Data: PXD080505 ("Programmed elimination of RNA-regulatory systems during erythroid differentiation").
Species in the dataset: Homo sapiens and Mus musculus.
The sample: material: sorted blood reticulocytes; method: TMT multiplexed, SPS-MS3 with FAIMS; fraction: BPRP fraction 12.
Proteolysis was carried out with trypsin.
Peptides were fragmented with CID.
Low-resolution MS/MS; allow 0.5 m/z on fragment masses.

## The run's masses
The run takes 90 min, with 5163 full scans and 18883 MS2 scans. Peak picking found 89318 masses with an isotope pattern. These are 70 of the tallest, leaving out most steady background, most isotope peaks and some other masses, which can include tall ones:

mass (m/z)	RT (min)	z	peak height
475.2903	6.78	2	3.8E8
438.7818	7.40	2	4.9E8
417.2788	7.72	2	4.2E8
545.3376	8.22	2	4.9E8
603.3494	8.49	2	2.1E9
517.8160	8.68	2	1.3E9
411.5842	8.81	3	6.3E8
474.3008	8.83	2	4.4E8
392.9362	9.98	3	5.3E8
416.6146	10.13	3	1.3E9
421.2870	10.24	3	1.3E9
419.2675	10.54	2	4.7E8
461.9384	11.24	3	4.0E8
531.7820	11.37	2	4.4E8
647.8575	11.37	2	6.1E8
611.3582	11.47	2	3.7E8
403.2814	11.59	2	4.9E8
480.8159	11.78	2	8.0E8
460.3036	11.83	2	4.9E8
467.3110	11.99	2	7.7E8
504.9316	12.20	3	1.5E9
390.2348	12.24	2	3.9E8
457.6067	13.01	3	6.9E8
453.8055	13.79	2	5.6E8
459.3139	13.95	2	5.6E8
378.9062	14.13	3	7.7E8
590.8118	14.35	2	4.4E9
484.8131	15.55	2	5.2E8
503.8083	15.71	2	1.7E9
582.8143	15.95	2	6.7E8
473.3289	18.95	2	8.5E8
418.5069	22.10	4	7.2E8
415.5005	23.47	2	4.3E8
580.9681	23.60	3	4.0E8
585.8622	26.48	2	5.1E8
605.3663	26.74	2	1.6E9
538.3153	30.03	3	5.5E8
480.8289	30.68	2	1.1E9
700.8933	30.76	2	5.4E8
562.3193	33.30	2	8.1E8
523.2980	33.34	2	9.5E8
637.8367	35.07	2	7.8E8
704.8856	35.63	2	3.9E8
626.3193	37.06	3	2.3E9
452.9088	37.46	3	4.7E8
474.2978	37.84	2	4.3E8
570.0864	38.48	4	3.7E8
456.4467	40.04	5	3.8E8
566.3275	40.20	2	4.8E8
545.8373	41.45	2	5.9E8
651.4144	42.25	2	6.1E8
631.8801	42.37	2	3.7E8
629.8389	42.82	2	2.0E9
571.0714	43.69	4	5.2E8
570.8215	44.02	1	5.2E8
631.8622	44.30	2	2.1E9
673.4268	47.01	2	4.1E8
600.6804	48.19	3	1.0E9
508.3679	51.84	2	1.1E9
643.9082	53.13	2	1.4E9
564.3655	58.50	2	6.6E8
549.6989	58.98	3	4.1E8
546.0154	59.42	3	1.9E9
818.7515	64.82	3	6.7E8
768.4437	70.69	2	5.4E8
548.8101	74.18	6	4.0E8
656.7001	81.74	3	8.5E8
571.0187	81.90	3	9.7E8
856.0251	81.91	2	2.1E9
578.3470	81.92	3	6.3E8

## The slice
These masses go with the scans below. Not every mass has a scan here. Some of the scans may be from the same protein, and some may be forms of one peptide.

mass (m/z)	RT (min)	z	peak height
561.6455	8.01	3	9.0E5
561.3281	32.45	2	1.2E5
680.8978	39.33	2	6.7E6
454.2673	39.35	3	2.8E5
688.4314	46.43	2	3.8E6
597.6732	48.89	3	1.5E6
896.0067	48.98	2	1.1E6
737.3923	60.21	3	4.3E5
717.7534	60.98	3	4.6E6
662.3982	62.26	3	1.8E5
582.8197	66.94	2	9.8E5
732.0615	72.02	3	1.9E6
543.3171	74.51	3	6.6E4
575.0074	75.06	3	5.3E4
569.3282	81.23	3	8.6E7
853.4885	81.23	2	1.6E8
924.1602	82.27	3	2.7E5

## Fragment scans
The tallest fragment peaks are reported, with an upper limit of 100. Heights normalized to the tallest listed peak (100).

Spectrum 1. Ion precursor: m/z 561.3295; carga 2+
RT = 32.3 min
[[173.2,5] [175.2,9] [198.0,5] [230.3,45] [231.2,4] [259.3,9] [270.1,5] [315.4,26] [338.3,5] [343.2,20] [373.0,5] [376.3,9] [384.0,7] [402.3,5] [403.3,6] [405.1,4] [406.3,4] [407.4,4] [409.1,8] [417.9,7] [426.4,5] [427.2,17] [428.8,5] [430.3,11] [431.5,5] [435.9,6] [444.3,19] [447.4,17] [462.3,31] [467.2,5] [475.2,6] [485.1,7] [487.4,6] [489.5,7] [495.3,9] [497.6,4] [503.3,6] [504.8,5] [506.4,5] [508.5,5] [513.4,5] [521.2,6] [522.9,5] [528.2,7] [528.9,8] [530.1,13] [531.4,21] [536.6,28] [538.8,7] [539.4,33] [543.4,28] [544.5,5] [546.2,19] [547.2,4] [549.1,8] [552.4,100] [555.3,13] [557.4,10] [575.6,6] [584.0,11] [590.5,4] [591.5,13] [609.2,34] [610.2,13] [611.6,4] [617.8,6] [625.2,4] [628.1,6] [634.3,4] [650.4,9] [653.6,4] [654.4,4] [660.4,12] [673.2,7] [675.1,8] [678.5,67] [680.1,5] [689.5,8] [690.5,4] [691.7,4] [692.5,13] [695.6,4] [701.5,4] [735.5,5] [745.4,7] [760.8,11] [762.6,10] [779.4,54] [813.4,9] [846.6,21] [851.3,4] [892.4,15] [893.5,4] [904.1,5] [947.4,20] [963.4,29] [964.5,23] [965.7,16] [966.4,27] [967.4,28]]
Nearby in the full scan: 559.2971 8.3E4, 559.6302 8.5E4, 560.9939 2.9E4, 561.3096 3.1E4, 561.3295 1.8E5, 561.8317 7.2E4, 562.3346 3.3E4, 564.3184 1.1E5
Identified fragments:
m/z 175.2: y1
m/z 444.3: y4
m/z 591.5: y5
m/z 692.5: y6
m/z 779.4: y7
m/z 343.2: b1
m/z 430.3: b2
m/z 531.4: b3
m/z 678.5: b4
m/z 846.6: b6
m/z 947.4: b7
m/z 427.2: y4-NH3
m/z 513.4: b3-H2O
m/z 660.4: b4-H2O
m/z 315.4: a1
m/z 402.3: a2
m/z 503.3: a3
m/z 552.4: precursor-H2O++
Possible sequences:
#1 (tmt)-LSTFPATR: 0.98
From: Ubiquitin-conjugating enzyme E2 variant 3 (Uevld, Q3U1V6)

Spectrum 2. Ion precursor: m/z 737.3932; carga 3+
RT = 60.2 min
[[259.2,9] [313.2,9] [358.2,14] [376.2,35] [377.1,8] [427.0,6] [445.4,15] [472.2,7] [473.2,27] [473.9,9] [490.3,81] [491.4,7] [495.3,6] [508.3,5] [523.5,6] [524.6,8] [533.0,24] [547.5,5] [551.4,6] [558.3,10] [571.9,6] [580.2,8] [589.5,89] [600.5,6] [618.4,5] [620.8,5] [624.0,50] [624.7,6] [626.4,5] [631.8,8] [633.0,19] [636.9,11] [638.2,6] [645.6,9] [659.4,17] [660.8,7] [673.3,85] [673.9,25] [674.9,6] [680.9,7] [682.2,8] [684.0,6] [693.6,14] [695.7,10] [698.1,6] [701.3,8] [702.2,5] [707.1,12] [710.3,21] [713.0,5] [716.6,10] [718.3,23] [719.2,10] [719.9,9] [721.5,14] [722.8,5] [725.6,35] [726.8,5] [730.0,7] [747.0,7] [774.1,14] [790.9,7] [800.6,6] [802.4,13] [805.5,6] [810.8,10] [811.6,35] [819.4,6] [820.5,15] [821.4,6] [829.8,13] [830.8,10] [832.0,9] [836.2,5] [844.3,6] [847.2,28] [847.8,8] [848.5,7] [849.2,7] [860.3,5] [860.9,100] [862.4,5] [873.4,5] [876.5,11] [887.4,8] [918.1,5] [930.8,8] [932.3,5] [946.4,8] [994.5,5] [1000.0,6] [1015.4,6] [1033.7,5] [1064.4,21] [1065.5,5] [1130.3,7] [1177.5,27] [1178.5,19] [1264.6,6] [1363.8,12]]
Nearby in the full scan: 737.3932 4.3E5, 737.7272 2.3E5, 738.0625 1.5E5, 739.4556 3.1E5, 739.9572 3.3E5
Identified fragments:
m/z 376.2: y1
m/z 490.3: y2
m/z 718.3: y4
m/z 847.2: y5
m/z 946.4: y6
m/z 473.9: y6++
m/z 1033.7: y7
m/z 695.7: y10++
m/z 820.5: b6
m/z 1064.4: b8
m/z 533.0: b8++
m/z 1177.5: b9
m/z 1264.6: b10
m/z 633.0: b10++
m/z 1363.8: b11
m/z 747.0: b12++
m/z 811.6: b13++
m/z 860.9: b14++
m/z 358.2: y1-H2O
m/z 473.2: y2-NH3
m/z 701.3: y4-NH3
m/z 1015.4: y7-H2O
m/z 624.0: b10-H2O++
m/z 673.3: b11-H2O++
m/z 589.5: b9++ or y3
m/z 491.4: y2 isotope
m/z 702.2: y4-NH3 isotope
m/z 719.2: y4 isotope
m/z 821.4: b6 isotope
m/z 1065.5: b8 isotope
m/z 1178.5: b9 isotope
Possible sequences:
#1 (tmt)-M(ox)GSSVIDEISVEEVNK(tmt): 0.99
From: Structural maintenance of chromosomes protein 4 (Smc4, Q8CG47)

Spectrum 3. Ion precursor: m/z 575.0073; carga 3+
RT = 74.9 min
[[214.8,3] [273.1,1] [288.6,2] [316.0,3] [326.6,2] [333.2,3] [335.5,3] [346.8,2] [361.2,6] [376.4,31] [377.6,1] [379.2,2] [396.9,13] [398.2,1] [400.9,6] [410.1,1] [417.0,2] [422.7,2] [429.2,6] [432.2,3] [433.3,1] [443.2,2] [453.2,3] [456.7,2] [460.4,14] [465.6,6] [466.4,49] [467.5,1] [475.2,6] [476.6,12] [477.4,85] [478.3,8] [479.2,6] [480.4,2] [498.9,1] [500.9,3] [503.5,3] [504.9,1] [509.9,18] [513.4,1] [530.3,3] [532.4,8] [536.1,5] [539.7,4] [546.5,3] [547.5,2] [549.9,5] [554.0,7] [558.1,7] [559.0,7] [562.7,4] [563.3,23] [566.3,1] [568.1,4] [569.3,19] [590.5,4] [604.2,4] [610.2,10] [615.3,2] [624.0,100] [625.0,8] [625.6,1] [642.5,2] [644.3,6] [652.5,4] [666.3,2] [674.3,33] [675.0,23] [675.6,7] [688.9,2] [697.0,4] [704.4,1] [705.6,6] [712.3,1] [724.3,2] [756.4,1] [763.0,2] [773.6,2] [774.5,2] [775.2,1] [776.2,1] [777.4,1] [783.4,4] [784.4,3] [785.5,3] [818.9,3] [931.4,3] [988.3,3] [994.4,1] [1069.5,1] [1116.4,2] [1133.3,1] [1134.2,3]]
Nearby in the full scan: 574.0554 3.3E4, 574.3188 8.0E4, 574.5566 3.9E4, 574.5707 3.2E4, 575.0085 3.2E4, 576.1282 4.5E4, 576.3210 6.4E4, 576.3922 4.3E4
Identified fragments:
m/z 376.4: y1
m/z 477.4: y2
m/z 590.5: y3
m/z 396.9: y5++
m/z 674.3: y10++
m/z 466.4: b6++
m/z 624.0: b9++
m/z 460.4: y2-NH3
m/z 509.9: y7++ or b7++
m/z 569.3: precursor-H2O+++
m/z 478.3: y2 isotope
Possible sequences:
#1 (tmt)-M(ox)NITLLSDITK(tmt): 0.99
From: Thioredoxin-dependent peroxide reductase, mitochondrial (Prdx3, P20108)

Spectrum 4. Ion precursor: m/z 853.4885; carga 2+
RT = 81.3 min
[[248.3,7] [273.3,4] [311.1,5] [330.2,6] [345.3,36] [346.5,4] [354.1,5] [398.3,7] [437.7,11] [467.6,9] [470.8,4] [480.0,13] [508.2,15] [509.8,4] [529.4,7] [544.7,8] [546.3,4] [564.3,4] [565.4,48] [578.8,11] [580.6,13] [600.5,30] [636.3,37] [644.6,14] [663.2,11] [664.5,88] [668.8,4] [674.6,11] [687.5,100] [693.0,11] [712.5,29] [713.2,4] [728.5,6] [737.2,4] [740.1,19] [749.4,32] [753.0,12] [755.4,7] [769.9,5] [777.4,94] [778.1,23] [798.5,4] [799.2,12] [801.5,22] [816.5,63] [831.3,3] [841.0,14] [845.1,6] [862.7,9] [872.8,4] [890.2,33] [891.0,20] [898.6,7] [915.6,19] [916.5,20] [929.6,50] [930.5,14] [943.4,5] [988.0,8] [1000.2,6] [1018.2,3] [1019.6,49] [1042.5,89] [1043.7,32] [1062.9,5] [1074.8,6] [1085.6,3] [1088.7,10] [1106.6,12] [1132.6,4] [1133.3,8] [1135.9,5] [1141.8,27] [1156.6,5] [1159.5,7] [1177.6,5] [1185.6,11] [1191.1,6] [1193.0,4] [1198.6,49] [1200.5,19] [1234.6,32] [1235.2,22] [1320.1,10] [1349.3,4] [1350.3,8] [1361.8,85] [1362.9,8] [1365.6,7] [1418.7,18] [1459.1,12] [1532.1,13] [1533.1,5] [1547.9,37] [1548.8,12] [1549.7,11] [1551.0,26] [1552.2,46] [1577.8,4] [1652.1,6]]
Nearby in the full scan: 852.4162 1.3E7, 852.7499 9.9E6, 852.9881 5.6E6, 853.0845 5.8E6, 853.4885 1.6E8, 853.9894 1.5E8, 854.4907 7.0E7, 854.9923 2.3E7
Identified fragments:
m/z 529.4: y5
m/z 600.5: y6
m/z 687.5: y7
m/z 816.5: y8
m/z 929.6: y9
m/z 1042.5: y10
m/z 1141.8: y11
m/z 1198.6: y12
m/z 1361.8: y13
m/z 345.3: b1
m/z 508.2: b2
m/z 565.4: b3
m/z 664.5: b4
m/z 777.4: b5
m/z 1019.6: b7
m/z 1106.6: b8
m/z 1177.6: b9
m/z 1234.6: b10
m/z 1418.7: b12
m/z 1532.1: b13
m/z 798.5: y8-H2O
m/z 1088.7: b8-H2O
m/z 749.4: a5
m/z 862.7: a6
m/z 930.5: y9 isotope
m/z 1362.9: y13 isotope
m/z 1533.1: b13 isotope
Possible sequences:
#1 (tmt)-DYGVLLESAGIALR: 0.99
From: Thioredoxin-dependent peroxide reductase, mitochondrial (Prdx3, P20108)

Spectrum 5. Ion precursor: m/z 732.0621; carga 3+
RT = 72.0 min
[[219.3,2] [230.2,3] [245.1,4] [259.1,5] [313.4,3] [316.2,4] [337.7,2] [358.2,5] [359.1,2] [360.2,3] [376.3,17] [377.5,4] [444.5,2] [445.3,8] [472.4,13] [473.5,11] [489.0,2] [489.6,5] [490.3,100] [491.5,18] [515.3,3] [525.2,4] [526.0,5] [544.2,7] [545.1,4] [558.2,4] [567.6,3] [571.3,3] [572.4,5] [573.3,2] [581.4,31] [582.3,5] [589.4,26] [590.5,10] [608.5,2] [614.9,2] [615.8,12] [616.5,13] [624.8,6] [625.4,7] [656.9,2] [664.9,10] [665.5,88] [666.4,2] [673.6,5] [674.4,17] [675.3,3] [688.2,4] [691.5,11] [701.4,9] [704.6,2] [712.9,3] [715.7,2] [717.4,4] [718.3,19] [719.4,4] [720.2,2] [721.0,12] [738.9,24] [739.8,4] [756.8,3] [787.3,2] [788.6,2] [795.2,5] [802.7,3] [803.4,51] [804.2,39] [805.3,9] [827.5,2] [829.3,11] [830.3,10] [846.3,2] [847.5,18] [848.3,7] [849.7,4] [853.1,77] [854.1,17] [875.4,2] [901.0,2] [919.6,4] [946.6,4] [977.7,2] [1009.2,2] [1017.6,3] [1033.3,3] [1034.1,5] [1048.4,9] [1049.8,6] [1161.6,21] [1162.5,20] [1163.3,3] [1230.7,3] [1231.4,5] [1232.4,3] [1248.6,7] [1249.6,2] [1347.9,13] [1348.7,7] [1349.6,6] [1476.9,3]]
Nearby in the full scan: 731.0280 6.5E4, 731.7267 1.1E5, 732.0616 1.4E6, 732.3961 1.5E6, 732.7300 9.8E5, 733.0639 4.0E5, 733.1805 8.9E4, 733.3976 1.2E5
Relative to scan 2, the neutral mass is about 15.99 Da lighter. Shared peaks include that scan's y1, y2, y4, y5 and y6. Shifted by that mass, divided by the ion's charge: scan 2's b8 to 1048.4, b9 to 1161.6, b10 to 1248.6, b11 to 1347.9, b12++ to 738.9.
Identified fragments:
m/z 376.3: y1
m/z 490.3: y2
m/z 589.4: y3
m/z 718.3: y4
m/z 847.5: y5
m/z 946.6: y6
m/z 691.5: b5
m/z 919.6: b7
m/z 1048.4: b8
m/z 1161.6: b9
m/z 581.4: b9++
m/z 1248.6: b10
m/z 1347.9: b11
m/z 674.4: b11++
m/z 1476.9: b12
m/z 738.9: b12++
m/z 803.4: b13++
m/z 853.1: b14++
m/z 358.2: y1-H2O
m/z 472.4: y2-H2O
m/z 701.4: y4-NH3
m/z 615.8: b10-H2O++
m/z 665.5: b11-H2O++
m/z 377.5: y1 isotope
m/z 590.5: y3 isotope
m/z 719.4: y4 isotope
m/z 848.3: y5 isotope
m/z 1249.6: b10 isotope
Possible sequences:
#1 (tmt)-MGSSVIDEISVEEVNK(tmt): 0.99
From: Structural maintenance of chromosomes protein 4 (Smc4, Q8CG47)

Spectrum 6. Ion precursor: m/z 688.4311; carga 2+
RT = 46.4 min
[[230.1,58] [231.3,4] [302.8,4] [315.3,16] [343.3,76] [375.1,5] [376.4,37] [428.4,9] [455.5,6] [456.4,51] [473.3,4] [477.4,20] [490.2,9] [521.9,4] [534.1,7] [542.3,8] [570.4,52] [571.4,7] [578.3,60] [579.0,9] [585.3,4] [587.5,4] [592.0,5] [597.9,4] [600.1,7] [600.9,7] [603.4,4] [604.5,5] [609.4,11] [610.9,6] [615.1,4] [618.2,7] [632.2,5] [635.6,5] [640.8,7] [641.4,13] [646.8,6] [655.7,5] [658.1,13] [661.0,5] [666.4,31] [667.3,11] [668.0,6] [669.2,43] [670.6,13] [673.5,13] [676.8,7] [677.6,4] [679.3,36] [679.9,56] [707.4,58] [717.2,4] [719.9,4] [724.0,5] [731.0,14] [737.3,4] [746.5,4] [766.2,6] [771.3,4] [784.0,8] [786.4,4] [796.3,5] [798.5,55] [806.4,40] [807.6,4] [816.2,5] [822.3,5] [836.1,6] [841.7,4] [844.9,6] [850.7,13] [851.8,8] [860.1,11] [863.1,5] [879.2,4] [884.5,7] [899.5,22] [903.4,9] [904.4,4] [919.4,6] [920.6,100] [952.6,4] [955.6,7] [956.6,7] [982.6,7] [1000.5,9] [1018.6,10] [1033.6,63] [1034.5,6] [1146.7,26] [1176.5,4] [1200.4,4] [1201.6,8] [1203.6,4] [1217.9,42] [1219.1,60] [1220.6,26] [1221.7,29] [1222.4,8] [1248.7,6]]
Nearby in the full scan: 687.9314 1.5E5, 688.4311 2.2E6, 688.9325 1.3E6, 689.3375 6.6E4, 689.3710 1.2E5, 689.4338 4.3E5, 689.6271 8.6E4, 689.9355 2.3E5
Identified fragments:
m/z 376.4: y1
m/z 477.4: y2
m/z 578.3: y3
m/z 707.4: y4
m/z 806.4: y5
m/z 920.6: y6
m/z 1033.6: y7
m/z 343.3: b1
m/z 456.4: b2
m/z 570.4: b3
m/z 798.5: b5
m/z 899.5: b6
m/z 1000.5: b7
m/z 903.4: y6-NH3
m/z 982.6: b7-H2O
m/z 315.3: a1
m/z 428.4: a2
m/z 542.3: a3
m/z 679.9: precursor-H2O++
m/z 571.4: b3 isotope
m/z 904.4: y6-NH3 isotope
m/z 1034.5: y7 isotope
Possible sequences:
#1 (tmt)-LINVETTK(tmt): 0.99
From: Protein disulfide-isomerase A2 (Pdia2, D3Z6P0)

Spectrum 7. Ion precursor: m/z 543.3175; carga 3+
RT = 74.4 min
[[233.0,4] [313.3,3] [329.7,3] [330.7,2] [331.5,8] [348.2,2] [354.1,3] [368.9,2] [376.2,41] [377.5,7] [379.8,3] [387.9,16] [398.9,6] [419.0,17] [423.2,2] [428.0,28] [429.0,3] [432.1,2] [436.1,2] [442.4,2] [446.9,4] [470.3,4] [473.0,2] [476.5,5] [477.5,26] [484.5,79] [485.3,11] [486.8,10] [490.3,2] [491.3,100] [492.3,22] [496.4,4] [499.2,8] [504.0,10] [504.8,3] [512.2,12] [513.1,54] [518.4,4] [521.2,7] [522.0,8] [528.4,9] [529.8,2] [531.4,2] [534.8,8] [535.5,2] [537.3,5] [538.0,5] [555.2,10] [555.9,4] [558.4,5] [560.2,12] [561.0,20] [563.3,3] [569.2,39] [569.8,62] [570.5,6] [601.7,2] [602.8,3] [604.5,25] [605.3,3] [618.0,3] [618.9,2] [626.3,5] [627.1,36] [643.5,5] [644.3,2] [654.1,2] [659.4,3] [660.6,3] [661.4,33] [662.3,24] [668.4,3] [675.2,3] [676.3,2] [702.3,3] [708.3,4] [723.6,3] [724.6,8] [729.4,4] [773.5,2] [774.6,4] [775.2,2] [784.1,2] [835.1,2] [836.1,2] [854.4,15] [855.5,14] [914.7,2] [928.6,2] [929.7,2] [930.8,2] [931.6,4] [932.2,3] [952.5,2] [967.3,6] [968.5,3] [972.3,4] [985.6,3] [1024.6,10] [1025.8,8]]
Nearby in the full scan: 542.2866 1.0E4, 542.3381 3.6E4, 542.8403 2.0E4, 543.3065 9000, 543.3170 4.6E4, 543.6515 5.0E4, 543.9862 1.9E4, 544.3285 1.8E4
Identified fragments:
m/z 376.2: y1
m/z 491.3: y2
m/z 604.5: y3
m/z 661.4: y4
m/z 331.5: y4++
m/z 774.6: y5
m/z 387.9: y5++
m/z 854.4: b8
m/z 428.0: b8++
m/z 484.5: b9++
m/z 1024.6: b10
m/z 513.1: b10++
m/z 569.8: b11++
m/z 627.1: b12++
m/z 348.2: b3-NH3
m/z 504.0: b10-H2O++
m/z 560.2: b11-H2O++
m/z 492.3: y2 isotope
m/z 605.3: y3 isotope
m/z 1025.8: b10 isotope
Possible sequences:
#1 HNIGIATFIGLDK(tmt): 0.99
From: Structural maintenance of chromosomes protein 4 (Smc4, Q8CG47)

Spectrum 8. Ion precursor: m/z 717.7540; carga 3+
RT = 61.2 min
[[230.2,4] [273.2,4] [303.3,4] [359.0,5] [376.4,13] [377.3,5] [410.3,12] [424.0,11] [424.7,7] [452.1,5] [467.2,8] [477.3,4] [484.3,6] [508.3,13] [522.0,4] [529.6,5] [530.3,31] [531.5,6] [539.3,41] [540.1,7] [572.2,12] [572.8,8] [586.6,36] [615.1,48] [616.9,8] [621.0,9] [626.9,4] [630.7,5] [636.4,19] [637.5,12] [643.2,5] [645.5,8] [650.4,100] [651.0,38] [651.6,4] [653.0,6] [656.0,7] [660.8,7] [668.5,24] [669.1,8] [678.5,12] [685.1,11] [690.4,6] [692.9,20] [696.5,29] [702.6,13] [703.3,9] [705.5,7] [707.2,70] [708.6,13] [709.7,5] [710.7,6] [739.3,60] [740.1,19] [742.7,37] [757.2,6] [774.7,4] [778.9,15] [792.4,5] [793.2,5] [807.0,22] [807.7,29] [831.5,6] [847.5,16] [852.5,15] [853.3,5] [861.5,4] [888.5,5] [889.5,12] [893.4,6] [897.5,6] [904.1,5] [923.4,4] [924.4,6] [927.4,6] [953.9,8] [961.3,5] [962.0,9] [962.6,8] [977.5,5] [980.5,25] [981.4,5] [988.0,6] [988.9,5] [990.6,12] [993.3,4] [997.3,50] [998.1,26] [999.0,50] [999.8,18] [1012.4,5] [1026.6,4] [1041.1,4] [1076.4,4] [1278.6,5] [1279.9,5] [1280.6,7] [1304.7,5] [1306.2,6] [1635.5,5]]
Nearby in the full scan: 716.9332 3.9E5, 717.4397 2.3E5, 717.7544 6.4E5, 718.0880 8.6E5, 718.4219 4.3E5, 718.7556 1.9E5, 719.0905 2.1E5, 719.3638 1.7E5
Identified fragments:
m/z 376.4: y1
m/z 539.3: y2
m/z 668.5: y3
m/z 739.3: y4
m/z 852.5: y5
m/z 923.4: y6
m/z 980.5: y7
m/z 1304.7: y10
m/z 653.0: y10++
m/z 831.5: y11++
m/z 847.5: b3
m/z 586.6: b6++
m/z 615.1: b7++
m/z 650.4: b8++
m/z 707.2: b9++
m/z 742.7: b10++
m/z 807.0: b11++
m/z 377.3: y1 isotope
m/z 740.1: y4 isotope
m/z 853.3: y5 isotope
m/z 981.4: y7 isotope
Possible sequences:
#1 (tmt)-EMK(tmt)PNLGAIAEYK(tmt): 0.99
From: Structural maintenance of chromosomes protein 4 (Smc4, Q8CG47)

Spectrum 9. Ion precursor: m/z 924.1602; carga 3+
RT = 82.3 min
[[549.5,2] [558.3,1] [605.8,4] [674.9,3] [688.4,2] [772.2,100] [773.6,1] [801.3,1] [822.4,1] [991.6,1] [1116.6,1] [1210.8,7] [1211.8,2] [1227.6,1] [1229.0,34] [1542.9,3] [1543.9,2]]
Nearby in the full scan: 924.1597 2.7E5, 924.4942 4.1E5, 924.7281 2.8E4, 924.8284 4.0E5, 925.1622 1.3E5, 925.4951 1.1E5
Identified fragments:
m/z 674.9: y14++
m/z 1542.9: y16
m/z 772.2: y16++
m/z 688.4: b4
m/z 1229.0: b9
m/z 1210.8: b9-H2O
m/z 1211.8: b9-H2O isotope
m/z 1543.9: y16 isotope
Possible sequences:
#1 (tmt)-SLEEILNSIPPPPPPAMASEAGAPR: 0.60
From: Structural maintenance of chromosomes protein 4 (Smc4, Q8CG47), if the peptide is right

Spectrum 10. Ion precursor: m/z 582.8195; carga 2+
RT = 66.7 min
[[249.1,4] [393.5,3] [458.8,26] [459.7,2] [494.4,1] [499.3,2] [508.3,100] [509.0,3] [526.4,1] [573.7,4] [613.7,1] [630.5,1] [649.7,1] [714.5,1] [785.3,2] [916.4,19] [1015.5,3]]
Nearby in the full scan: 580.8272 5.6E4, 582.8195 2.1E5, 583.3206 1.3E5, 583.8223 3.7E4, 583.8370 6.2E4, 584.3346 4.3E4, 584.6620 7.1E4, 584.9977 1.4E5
Identified fragments:
m/z 249.1: y2
m/z 499.3: b3
m/z 785.3: b6
m/z 916.4: b7
m/z 1015.5: b8
m/z 573.7: precursor-H2O++
Possible sequences:
#1 (tmt)-GVLSQAMVM: 0.99
From: Aminoacyl tRNA synthase complex-interacting multifunctional protein 1 (Aimp1, P31230)

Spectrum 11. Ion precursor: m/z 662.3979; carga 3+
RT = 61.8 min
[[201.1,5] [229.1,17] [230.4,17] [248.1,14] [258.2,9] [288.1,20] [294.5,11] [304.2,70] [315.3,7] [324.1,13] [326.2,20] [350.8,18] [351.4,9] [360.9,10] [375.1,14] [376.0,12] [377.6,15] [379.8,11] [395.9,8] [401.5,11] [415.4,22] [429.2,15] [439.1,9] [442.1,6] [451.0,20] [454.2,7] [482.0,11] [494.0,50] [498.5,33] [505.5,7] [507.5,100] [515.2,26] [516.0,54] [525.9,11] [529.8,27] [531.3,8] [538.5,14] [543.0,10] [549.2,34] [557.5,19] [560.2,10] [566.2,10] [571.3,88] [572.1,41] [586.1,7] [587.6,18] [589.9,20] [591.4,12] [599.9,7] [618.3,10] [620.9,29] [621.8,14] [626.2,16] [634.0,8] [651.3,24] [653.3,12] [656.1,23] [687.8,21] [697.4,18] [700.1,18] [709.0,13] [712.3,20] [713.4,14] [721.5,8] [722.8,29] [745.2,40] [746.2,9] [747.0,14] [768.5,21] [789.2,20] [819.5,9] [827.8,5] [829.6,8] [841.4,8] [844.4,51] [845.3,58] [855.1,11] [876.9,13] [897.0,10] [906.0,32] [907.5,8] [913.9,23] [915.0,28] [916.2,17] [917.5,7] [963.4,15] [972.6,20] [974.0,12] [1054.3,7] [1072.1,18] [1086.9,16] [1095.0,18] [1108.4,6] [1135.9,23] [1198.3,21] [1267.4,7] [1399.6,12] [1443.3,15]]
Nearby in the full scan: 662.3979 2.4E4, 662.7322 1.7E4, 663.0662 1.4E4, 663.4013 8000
Identified fragments:
m/z 304.2: y2
m/z 745.2: y6
m/z 844.4: y7
m/z 972.6: y8
m/z 700.1: y12++
m/z 587.6: b1
m/z 294.5: b1++
m/z 350.8: b2++
m/z 829.6: b3
m/z 415.4: b3++
m/z 451.0: b4++
m/z 507.5: b5++
m/z 571.3: b6++
m/z 620.9: b7++
m/z 841.4: b11++
m/z 906.0: b12++
m/z 746.2: y6 isotope
Possible sequences:
#1 (tmt)-K(tmt)LEALQVALQEER: 0.99
From: Centrobin (Cntrob, Q8CB62)

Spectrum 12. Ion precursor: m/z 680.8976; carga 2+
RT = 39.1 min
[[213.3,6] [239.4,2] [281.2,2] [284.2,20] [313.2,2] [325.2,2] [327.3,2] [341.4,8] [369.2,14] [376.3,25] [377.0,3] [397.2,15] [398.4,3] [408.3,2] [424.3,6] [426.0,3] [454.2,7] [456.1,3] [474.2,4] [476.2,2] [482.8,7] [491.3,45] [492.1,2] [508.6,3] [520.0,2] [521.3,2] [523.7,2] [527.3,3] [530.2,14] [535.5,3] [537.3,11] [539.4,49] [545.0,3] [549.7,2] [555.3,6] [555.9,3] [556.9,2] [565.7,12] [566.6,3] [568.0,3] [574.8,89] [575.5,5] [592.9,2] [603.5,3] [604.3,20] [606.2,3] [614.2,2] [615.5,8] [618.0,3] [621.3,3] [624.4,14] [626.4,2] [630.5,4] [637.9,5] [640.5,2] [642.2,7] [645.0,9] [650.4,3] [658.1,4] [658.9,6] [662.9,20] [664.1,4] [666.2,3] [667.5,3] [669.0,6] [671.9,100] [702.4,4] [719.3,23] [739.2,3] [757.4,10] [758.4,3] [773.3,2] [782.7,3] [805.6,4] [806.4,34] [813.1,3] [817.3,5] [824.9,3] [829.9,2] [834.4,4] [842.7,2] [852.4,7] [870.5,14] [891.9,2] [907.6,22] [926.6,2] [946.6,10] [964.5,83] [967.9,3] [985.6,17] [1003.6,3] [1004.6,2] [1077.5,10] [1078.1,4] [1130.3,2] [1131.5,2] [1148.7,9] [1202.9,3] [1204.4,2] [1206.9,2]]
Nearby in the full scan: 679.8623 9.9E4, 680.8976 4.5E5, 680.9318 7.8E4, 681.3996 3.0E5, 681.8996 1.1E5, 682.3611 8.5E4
Identified fragments:
m/z 376.3: y1
m/z 491.3: y2
m/z 604.3: y3
m/z 719.3: y4
m/z 806.4: y5
m/z 907.6: y6
m/z 964.5: y7
m/z 1077.5: y8
m/z 539.4: y8++
m/z 1148.7: y9
m/z 574.8: y9++
m/z 284.2: b3
m/z 397.2: b4
m/z 555.3: b6
m/z 757.4: b8
m/z 870.5: b9
m/z 985.6: b10
m/z 702.4: y4-NH3
m/z 530.2: y8-H2O++
m/z 565.7: y9-H2O++
m/z 537.3: b6-H2O
m/z 852.4: b9-H2O
m/z 527.3: a6
m/z 624.4: b7-H2O or y10++
m/z 671.9: precursor-H2O++
m/z 398.4: b4 isotope
m/z 758.4: b8 isotope
Possible sequences:
#1 IVAIGTSDLDK(tmt): 0.99
From: Glutamate--cysteine ligase regulatory subunit (Gclm, O09172)

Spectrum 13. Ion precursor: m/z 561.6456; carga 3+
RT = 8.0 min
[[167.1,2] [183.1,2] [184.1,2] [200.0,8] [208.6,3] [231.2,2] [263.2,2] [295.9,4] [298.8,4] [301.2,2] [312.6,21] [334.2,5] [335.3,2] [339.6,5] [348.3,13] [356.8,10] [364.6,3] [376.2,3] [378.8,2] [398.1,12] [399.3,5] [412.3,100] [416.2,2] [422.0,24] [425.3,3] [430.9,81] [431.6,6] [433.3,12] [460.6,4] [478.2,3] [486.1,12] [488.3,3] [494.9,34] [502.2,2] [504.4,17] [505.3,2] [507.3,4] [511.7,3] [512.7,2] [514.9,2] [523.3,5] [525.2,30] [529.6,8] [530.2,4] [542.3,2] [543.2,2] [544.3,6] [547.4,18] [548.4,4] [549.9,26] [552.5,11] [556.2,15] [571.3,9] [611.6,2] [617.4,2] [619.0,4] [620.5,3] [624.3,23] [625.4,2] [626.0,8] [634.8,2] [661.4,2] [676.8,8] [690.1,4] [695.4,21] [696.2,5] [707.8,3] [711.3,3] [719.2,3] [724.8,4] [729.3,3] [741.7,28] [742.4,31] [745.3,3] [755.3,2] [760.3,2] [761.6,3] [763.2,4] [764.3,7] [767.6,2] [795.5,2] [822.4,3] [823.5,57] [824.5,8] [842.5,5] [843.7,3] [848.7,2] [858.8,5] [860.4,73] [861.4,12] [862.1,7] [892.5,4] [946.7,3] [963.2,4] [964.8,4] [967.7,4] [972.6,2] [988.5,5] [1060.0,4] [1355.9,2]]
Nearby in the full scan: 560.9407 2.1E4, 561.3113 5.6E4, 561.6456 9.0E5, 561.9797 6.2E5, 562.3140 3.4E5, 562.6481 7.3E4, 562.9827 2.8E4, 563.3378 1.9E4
Identified fragments:
m/z 376.2: y1
m/z 433.3: y2
m/z 547.4: y3
m/z 860.4: y6
m/z 430.9: y6++
m/z 988.5: y7
m/z 494.9: y7++
m/z 301.2: b1
m/z 525.2: b3
m/z 624.3: b4
m/z 312.6: b4++
m/z 695.4: b5
m/z 348.3: b5++
m/z 823.5: b6
m/z 412.3: b6++
m/z 504.4: b8++
m/z 626.0: b10++
m/z 842.5: y6-H2O
m/z 422.0: y6-H2O++
m/z 507.3: b3-H2O
m/z 486.1: y7-NH3++ or y7-H2O++
m/z 571.3: y9-NH3++ or y9-H2O++
m/z 548.4: y3 isotope
m/z 625.4: b4 isotope
m/z 696.2: b5 isotope
m/z 824.5: b6 isotope
m/z 861.4: y6 isotope
Possible sequences:
#1 (tmt)-ASHVAQPSENGK(tmt): 0.99
From: Membrane-bound glycerophospholipid O-acyltransferase 2 (Mboat2, Q8R3I2)

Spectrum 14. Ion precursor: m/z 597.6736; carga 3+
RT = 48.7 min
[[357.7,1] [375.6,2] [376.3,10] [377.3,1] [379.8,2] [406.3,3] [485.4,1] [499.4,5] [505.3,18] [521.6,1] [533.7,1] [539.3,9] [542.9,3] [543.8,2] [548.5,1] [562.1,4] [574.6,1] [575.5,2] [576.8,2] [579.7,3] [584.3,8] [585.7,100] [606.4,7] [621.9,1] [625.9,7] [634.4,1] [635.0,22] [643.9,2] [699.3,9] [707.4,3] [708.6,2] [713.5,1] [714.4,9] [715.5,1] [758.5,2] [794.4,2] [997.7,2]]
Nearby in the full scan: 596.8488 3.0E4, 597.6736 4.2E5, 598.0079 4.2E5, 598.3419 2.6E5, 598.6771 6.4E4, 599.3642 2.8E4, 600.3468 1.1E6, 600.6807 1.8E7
Identified fragments:
m/z 376.3: y1
m/z 505.3: y2
m/z 606.4: y3
m/z 707.4: y4
m/z 539.3: y7++
m/z 714.4: b5
m/z 406.3: b6++
m/z 499.4: b7++
m/z 542.9: b8++
m/z 584.3: b9-H2O++
m/z 635.0: b10-H2O++
m/z 699.3: b11-H2O++
m/z 377.3: y1 isotope
m/z 715.5: b5 isotope
Possible sequences:
#1 (tmt)-LATQAPWSTTEK(tmt): 0.99
From: Intersectin-1 (Itsn1, Q9Z0R4)

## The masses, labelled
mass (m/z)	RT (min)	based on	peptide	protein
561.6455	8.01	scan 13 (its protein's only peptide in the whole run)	(tmt)-ASHVAQPSENGK(tmt)	Mboat2 (rests on one peptide)
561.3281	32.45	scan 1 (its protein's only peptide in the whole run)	(tmt)-LSTFPATR	Uevld (rests on one peptide)
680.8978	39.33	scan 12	IVAIGTSDLDK(tmt)	Gclm
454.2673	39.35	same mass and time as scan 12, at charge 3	IVAIGTSDLDK(tmt)	Gclm
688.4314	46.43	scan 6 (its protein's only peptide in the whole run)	(tmt)-LINVETTK(tmt)	Pdia2 (rests on one peptide)
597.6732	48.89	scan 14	(tmt)-LATQAPWSTTEK(tmt)	Itsn1
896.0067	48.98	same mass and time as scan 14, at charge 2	(tmt)-LATQAPWSTTEK(tmt)	Itsn1
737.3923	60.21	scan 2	(tmt)-M(ox)GSSVIDEISVEEVNK(tmt)	Smc4
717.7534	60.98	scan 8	(tmt)-EMK(tmt)PNLGAIAEYK(tmt)	Smc4
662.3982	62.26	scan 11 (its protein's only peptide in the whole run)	(tmt)-K(tmt)LEALQVALQEER	Cntrob (rests on one peptide)
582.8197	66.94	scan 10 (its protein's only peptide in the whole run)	(tmt)-GVLSQAMVM	Aimp1 (rests on one peptide)
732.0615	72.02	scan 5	(tmt)-MGSSVIDEISVEEVNK(tmt)	Smc4
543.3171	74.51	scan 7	HNIGIATFIGLDK(tmt)	Smc4
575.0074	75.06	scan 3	(tmt)-M(ox)NITLLSDITK(tmt)	Prdx3
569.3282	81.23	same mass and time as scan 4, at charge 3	(tmt)-DYGVLLESAGIALR	Prdx3
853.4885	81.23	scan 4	(tmt)-DYGVLLESAGIALR	Prdx3
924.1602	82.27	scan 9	(tmt)-SLEEILNSIPPPPPPAMASEAGAPR (uncertain)	Smc4, if the peptide is right

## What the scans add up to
- Scans 2, 5, 7 and 8: 3 peptides of Structural maintenance of chromosomes protein 4 (Smc4, Q8CG47). These scans cover residues 659-671, 761-776 and 1083-1095 of its 1286 residues. Scan 9 may belong here too.
- Scans 3 and 4: 2 peptides of Thioredoxin-dependent peroxide reductase, mitochondrial (Prdx3, P20108). These scans cover residues 157-167 and 172-185 of its 257 residues.